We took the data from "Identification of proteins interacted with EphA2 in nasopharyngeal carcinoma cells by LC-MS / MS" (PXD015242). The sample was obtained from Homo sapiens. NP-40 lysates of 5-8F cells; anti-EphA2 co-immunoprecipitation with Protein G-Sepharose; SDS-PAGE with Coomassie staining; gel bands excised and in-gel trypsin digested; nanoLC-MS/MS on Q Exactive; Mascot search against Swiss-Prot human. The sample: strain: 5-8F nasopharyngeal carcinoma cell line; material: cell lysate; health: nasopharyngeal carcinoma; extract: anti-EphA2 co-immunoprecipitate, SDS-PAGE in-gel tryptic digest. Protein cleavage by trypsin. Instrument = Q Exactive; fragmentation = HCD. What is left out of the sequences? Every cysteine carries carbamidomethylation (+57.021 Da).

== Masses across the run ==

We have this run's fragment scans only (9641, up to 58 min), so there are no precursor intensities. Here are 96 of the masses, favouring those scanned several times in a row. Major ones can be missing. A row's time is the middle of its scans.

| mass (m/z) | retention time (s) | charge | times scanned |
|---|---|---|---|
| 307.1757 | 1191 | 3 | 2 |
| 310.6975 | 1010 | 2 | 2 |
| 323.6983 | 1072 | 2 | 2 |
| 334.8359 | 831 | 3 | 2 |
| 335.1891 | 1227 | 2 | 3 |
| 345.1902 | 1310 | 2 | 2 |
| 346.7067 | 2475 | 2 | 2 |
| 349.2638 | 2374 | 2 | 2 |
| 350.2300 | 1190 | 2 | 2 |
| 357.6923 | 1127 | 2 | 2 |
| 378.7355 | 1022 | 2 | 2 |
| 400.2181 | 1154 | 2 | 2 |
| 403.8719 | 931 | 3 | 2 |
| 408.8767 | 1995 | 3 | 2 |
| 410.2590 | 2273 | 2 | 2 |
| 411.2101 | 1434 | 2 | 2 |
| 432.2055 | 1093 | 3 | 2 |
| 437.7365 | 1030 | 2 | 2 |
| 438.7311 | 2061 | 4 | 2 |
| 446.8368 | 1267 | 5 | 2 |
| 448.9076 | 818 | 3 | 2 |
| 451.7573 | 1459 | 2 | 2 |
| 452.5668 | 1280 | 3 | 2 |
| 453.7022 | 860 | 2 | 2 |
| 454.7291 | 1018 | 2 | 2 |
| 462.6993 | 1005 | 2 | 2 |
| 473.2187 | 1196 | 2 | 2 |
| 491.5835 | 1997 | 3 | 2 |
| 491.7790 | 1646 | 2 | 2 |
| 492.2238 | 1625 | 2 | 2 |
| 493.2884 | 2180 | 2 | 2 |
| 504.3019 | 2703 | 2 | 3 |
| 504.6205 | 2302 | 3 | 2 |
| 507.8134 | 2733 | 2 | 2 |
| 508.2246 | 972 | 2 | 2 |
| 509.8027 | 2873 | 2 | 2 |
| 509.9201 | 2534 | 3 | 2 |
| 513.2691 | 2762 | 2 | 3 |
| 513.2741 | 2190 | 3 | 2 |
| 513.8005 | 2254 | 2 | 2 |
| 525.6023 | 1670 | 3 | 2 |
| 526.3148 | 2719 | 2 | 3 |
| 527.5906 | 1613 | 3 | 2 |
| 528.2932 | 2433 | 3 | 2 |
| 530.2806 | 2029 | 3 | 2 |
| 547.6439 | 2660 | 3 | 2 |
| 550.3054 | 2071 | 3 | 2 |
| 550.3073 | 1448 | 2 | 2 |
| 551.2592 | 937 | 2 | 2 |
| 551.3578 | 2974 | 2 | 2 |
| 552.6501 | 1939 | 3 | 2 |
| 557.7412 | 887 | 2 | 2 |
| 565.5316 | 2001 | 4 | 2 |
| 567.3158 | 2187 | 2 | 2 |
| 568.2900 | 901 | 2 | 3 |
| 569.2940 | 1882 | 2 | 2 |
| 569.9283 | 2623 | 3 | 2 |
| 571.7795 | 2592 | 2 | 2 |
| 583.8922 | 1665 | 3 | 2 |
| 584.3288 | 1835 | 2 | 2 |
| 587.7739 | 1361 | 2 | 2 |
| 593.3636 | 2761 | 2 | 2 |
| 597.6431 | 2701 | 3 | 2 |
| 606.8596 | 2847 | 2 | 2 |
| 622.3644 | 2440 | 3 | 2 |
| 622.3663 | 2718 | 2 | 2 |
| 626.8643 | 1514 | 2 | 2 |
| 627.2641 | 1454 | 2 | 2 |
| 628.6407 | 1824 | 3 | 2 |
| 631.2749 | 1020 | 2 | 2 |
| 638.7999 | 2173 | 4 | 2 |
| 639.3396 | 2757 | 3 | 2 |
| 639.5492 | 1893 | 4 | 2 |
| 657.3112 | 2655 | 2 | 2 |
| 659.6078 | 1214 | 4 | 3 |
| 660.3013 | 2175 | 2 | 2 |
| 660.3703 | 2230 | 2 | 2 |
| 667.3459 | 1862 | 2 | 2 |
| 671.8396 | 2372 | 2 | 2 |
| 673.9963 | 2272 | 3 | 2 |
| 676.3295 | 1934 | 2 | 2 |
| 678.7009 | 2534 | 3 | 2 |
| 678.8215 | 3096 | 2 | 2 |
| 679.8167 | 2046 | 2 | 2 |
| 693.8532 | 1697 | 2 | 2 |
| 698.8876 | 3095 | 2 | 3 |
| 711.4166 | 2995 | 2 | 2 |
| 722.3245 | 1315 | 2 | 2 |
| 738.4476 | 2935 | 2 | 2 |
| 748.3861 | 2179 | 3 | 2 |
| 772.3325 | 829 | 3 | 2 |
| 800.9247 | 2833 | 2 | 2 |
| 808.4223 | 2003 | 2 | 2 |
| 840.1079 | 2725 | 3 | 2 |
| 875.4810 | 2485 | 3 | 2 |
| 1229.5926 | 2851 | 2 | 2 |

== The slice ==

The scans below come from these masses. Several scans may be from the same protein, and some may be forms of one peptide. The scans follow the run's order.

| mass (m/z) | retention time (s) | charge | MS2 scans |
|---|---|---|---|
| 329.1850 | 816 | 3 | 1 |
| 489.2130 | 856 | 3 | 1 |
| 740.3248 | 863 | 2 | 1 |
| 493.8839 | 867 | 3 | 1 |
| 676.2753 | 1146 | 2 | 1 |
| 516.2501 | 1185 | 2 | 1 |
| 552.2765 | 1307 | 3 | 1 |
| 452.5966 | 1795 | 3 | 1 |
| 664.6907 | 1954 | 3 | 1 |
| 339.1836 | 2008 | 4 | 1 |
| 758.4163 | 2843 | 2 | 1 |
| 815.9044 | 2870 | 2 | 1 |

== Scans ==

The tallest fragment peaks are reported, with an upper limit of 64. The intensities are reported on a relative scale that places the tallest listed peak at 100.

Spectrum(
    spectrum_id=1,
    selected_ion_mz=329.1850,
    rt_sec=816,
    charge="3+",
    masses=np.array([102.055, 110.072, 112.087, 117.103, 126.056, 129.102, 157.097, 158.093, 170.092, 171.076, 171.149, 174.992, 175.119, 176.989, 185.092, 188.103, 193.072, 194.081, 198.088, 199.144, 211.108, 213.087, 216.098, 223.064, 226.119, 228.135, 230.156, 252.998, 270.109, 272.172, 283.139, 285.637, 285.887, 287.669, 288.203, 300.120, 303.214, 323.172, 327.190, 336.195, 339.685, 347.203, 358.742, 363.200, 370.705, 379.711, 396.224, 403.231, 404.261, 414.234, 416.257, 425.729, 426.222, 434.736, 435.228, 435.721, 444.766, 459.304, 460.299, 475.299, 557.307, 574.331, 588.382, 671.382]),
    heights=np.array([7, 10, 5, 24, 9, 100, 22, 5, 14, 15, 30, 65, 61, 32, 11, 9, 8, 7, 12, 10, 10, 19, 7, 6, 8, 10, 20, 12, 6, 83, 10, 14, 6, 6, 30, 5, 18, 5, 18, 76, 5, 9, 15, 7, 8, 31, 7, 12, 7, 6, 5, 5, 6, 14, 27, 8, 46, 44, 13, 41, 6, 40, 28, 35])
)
First choice: VQSPDGVKR
Probability: 0.99
From: Nuclear protein localization protein 4 homolog (NPLOC4, Q8TAT6)
Ions assigned: {"112.087": "imm(R-NH3)", "158.093": "y1-NH3", "175.119": "y1", "211.108": "b2-NH3", "228.135": "b2", "230.156": "y4 2+", "270.109": "PDG internal", "287.669": "y5 2+", "300.120": "SPD internal", "303.214": "y2", "327.190": "y6-H2O 2+", "336.195": "y6 2+", "370.705": "y7-H2O 2+", "379.711": "y7 2+", "434.736": "y8-H2O 2+", "435.228": "y8-NH3 2+", "459.304": "y4", "557.307": "y5-NH3", "574.331": "y5", "671.382": "y6"}

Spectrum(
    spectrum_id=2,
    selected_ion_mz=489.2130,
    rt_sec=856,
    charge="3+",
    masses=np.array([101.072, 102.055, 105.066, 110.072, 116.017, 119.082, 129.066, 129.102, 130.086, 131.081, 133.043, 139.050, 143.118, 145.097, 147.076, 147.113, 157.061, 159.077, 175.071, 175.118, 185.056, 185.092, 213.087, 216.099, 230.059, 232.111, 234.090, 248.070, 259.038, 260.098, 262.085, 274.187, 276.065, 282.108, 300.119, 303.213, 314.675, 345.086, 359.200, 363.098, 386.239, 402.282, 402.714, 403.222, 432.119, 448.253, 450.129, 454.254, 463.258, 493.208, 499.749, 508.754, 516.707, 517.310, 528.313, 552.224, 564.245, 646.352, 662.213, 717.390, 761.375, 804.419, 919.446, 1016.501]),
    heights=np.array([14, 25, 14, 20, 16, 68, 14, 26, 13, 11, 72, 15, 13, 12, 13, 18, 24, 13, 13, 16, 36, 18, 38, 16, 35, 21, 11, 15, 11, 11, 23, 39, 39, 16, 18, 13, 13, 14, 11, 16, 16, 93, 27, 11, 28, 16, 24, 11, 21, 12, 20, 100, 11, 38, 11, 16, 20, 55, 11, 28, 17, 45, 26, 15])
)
First choice: CDSSPDSAEDVRK
Probability: 0.99
From: Alpha-2-HS-glycoprotein (AHSG, P12763, Bos taurus), a common contaminant
Ions assigned: {"102.055": "imm(E)", "129.102": "y1-H2O", "130.086": "y1-NH3", "131.081": "SA-CO internal", "133.043": "a1", "147.076": "SS-CO internal", "147.113": "y1", "157.061": "SS-H2O internal", "159.077": "SA internal", "175.071": "SS internal", "185.092": "SP internal", "213.087": "PD internal", "248.070": "a2", "276.065": "b2", "282.108": "SPD-H2O internal", "300.119": "SPD internal", "303.213": "y2", "314.675": "y5-H2O 2+", "345.086": "b3-H2O", "359.200": "y6 2+", "363.098": "b3", "402.282": "y3", "402.714": "y7 2+", "432.119": "b4-H2O", "450.129": "b4", "499.749": "y9-H2O 2+", "508.754": "y9 2+", "517.310": "y4", "646.352": "y5", "662.213": "b6", "717.390": "y6", "804.419": "y7", "919.446": "y8", "1016.501": "y9"}

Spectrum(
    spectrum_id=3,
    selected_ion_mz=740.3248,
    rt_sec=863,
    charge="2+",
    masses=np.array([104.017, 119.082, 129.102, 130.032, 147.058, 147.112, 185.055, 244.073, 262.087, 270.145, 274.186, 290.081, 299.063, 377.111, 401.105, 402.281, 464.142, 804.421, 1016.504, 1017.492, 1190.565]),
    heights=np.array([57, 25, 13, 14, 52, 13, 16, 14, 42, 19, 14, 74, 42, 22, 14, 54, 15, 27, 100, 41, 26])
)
First choice: no peptide assigned

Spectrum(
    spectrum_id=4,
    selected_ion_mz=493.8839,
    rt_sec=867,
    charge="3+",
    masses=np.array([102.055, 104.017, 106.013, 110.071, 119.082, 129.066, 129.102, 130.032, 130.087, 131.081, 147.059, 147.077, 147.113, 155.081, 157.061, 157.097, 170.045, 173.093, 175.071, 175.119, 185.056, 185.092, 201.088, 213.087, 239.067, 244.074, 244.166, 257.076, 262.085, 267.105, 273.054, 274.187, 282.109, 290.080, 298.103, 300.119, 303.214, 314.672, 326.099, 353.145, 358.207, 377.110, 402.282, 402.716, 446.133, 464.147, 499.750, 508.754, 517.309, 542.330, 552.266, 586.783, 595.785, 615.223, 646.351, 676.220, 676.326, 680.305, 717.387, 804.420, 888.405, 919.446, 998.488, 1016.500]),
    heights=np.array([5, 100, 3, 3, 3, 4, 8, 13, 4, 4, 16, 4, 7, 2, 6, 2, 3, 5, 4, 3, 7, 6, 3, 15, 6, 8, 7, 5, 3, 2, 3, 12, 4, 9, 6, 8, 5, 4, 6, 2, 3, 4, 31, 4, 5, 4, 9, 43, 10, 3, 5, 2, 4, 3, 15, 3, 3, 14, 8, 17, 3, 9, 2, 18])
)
First choice: no reliable match

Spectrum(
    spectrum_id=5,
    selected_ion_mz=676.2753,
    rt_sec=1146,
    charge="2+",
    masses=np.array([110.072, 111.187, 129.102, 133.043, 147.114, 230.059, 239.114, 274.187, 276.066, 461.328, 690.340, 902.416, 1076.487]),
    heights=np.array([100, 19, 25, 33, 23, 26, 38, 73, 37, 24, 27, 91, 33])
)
First choice: CDSSPDSAE(me)DVR
Probability: 0.30
Next best: CDSSPDSAED(me)VR, 0.10
The fragments leave the site open.
From: Alpha-2-HS-glycoprotein (AHSG, P12763, Bos taurus), a common contaminant, if the peptide is right
Ions assigned for the first candidate: {"133.043": "a1", "274.187": "y2", "276.066": "b2", "690.340": "y6", "902.416": "y8", "1076.487": "y10"}

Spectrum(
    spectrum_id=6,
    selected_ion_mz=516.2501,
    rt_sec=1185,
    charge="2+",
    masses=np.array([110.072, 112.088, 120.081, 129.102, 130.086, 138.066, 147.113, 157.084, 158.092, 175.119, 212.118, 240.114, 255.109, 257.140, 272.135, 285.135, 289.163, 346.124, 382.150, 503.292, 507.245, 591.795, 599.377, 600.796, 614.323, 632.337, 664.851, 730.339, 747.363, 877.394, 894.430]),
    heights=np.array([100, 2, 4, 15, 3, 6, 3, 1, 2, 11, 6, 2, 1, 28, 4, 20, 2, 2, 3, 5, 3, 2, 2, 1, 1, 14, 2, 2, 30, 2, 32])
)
First choice: HFDE(me)TVNR
Probability: 0.45
From: Dolichyl-diphosphooligosaccharide--protein glycosyltransferase subunit 1 (RPN1, P04843), if the peptide is right
Ions assigned: {"110.072": "imm(H)", "112.088": "imm(R-NH3)", "120.081": "imm(F)", "158.092": "y1-NH3", "175.119": "y1", "257.140": "a2", "272.135": "y2-NH3", "285.135": "b2", "289.163": "y2", "382.150": "b3-H2O", "507.245": "prec-H2O 2+", "614.323": "y5-H2O", "632.337": "y5", "730.339": "y6-NH3", "747.363": "y6", "894.430": "y7"}

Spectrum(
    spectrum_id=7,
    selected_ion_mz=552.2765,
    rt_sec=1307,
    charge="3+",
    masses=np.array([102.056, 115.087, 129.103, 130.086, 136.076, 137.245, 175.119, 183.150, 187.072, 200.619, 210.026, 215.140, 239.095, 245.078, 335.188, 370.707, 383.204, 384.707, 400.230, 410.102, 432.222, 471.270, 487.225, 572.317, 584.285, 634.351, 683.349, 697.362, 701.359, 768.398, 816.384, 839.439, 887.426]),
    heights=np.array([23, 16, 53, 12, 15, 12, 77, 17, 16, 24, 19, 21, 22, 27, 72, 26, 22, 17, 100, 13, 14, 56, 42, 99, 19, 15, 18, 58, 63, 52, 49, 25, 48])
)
First choice: SQRDPLAADE(me)SAPQR
Probability: 0.25
From: Protein LTV1 homolog (LTV1, Q96GA3), if the peptide is right
Ions assigned: {"175.119": "y1", "187.072": "AD internal", "200.619": "y3 2+", "383.204": "y3-NH3", "384.707": "b7 2+", "400.230": "y3", "471.270": "y4", "487.225": "b4", "584.285": "b5", "683.349": "y6-H2O", "697.362": "b6", "701.359": "y6", "768.398": "b7", "816.384": "y7", "839.439": "b8", "887.426": "y8"}

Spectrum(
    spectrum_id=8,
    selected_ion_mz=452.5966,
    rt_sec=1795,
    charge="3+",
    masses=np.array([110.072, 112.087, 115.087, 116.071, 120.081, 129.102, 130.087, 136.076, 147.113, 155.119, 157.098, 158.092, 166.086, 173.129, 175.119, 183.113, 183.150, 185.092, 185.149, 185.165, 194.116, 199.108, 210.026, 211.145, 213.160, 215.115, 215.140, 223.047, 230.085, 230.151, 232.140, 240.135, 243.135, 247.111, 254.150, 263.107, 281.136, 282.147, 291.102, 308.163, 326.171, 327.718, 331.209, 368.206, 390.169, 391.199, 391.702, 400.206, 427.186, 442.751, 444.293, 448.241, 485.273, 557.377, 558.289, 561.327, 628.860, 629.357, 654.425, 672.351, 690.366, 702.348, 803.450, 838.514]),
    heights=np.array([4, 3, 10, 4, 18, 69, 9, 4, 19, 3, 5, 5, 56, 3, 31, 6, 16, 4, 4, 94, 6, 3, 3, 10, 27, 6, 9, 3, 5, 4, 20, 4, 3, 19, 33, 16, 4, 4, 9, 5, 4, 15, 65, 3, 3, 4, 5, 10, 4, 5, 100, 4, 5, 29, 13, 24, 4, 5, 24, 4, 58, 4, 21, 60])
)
First choice: VM(ox)E(me)KPSPLLVGR
Probability: 0.90
From: Ras GTPase-activating protein-binding protein 2 (G3BP2, Q9UN86) (or a close relative)
Ions assigned: {"112.087": "imm(R-NH3)", "158.092": "y1-NH3", "175.119": "y1", "183.113": "b2-CH4SO", "215.115": "y2-NH3", "232.140": "y2", "247.111": "b2", "282.147": "PSP internal", "308.163": "b5 2+", "326.171": "b3-CH4SO", "327.718": "y6 2+", "331.209": "y3", "390.169": "b3", "391.199": "b7-H2O 2+", "400.206": "b7 2+", "444.293": "y4", "557.377": "y5", "628.860": "y11 2+", "629.357": "y11 2+ M+1", "654.425": "y6", "702.348": "b6", "838.514": "y8"}

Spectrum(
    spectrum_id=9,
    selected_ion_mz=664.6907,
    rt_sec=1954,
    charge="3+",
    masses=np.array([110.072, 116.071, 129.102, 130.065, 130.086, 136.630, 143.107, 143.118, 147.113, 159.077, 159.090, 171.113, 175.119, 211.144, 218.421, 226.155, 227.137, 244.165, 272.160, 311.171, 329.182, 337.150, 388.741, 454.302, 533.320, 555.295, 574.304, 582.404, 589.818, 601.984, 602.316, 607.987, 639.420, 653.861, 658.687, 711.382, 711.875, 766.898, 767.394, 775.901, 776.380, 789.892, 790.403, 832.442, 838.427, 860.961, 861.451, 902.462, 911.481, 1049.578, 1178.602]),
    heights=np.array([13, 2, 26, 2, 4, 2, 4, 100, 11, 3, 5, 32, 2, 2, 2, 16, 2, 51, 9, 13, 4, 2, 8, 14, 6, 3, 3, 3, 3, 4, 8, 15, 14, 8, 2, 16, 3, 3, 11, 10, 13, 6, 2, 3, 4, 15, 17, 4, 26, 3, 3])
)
First choice: GITGVE(me)DKESWHGKPLPK
Probability: 0.55
From: Transketolase (TKT, P29401), if the peptide is right
Ions assigned: {"110.072": "imm(H)", "129.102": "y1-H2O", "130.086": "y1-NH3", "143.118": "a2", "147.113": "y1", "159.077": "TG internal", "159.090": "imm(W)", "171.113": "b2", "211.144": "PL internal", "226.155": "y2-H2O", "227.137": "y2-NH3", "244.165": "y2", "272.160": "b3", "311.171": "b4-H2O", "329.182": "b4", "388.741": "y7 2+", "454.302": "y4", "574.304": "y15 3+", "582.404": "y5", "589.818": "y10 2+", "607.987": "y16 3+", "639.420": "y6", "653.861": "y11 2+", "658.687": "prec-H2O 3+", "711.382": "y12 2+", "832.442": "y14 2+", "860.961": "y15 2+", "902.462": "y16-H2O 2+", "911.481": "y16 2+", "1049.578": "y9"}

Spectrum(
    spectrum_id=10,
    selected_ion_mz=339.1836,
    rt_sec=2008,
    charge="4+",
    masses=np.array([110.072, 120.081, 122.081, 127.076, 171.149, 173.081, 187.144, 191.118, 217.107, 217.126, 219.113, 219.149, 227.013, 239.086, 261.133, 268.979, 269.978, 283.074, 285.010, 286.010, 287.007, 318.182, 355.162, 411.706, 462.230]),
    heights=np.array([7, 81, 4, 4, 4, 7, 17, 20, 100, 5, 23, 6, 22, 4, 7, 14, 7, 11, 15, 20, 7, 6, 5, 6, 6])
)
First choice: AFVLTLCHHQK
Probability: 0.99
From: Growth factor receptor-bound protein 10 (GRB10, Q13322)
Ions assigned: {"110.072": "imm(H)", "120.081": "imm(F)", "191.118": "a2", "219.113": "b2", "318.182": "b3", "355.162": "y5 2+", "411.706": "y6 2+", "462.230": "y7 2+"}

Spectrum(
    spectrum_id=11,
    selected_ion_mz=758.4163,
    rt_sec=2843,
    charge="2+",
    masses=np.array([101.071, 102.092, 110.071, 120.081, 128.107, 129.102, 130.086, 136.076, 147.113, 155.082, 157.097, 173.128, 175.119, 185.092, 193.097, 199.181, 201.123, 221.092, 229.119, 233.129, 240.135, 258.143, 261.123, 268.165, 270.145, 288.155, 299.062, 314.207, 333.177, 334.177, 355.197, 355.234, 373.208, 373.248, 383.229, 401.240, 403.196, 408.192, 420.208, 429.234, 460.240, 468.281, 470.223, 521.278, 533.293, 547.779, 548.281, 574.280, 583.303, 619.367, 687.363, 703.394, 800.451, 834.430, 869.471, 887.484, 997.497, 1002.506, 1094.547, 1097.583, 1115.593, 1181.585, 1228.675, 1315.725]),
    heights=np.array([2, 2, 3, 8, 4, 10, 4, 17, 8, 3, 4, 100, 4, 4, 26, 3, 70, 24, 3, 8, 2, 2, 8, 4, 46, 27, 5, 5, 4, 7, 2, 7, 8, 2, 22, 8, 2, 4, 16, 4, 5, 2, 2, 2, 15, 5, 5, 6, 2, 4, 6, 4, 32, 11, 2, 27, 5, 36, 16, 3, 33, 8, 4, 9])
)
First choice: unidentified

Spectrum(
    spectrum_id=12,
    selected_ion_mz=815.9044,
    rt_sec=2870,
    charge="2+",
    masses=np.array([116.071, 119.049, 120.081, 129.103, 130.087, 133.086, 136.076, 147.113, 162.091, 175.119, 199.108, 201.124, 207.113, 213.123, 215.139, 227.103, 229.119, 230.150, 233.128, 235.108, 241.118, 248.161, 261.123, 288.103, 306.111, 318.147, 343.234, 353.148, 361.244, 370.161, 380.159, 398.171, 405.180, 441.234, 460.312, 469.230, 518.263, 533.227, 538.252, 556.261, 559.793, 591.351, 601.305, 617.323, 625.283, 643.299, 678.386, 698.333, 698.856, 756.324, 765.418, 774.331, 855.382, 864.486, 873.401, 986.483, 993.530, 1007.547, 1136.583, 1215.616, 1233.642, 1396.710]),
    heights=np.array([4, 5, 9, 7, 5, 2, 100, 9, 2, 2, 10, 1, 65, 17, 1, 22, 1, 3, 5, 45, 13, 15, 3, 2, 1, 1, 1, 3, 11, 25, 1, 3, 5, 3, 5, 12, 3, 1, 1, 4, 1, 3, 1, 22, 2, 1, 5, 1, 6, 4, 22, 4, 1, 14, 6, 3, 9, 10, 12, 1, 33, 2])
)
First choice: SFYPE(me)EVSSMVLTK
Probability: 0.50
Next best: SFYPEE(me)VSSMVLTK, 0.40
The fragments leave the site open.
From: Heat shock cognate 71 kDa protein (HSPA8, P11142)
Ions assigned for the first candidate: {"120.081": "imm(F)", "129.103": "y1-H2O", "130.087": "y1-NH3", "136.076": "imm(Y)", "147.113": "y1", "201.124": "EV-CO internal", "207.113": "a2", "213.123": "PE(me)-CO internal", "215.139": "LT internal", "229.119": "EV internal", "230.150": "y2-H2O", "233.128": "YP-CO internal", "235.108": "b2", "241.118": "PE(me) internal", "248.161": "y2", "261.123": "YP internal", "288.103": "SSM-H2O internal", "306.111": "SSM internal", "318.147": "SMV internal", "343.234": "y3-H2O", "361.244": "y3", "370.161": "PE(me)E internal", "380.159": "b3-H2O", "398.171": "b3", "405.180": "VSSM internal", "460.312": "y4", "469.230": "PE(me)EV internal", "533.227": "YPE(me)E internal", "556.261": "PE(me)EVS internal", "559.793": "y10-H2O 2+", "591.351": "y5", "617.323": "y11 2+", "678.386": "y6", "698.856": "y12 2+", "765.418": "y7", "864.486": "y8", "993.530": "y9", "1136.583": "y10", "1233.642": "y11", "1396.710": "y12"}

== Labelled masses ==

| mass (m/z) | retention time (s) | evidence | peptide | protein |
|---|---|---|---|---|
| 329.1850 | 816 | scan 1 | VQSPDGVKR | NPLOC4 |
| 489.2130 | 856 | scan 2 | CDSSPDSAEDVRK | AHSG of Bos taurus, a contaminant |
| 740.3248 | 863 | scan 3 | unassigned | - |
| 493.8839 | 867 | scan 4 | unassigned | - |
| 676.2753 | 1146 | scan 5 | CDSSPDSAE(me)DVR (only a guess) | AHSG of Bos taurus, a contaminant, if the peptide is right |
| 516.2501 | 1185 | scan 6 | HFDE(me)TVNR (only a guess) | RPN1, if the peptide is right |
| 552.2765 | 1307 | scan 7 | SQRDPLAADE(me)SAPQR (only a guess) | LTV1, if the peptide is right |
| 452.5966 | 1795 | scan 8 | VM(ox)E(me)KPSPLLVGR | G3BP2 (or a close relative) |
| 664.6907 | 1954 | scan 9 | GITGVE(me)DKESWHGKPLPK (uncertain) | TKT, if the peptide is right |
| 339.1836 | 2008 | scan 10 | AFVLTLCHHQK | GRB10 |
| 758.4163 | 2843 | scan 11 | unassigned | - |
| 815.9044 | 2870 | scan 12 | SFYPE(me)EVSSMVLTK (site uncertain) | HSPA8 |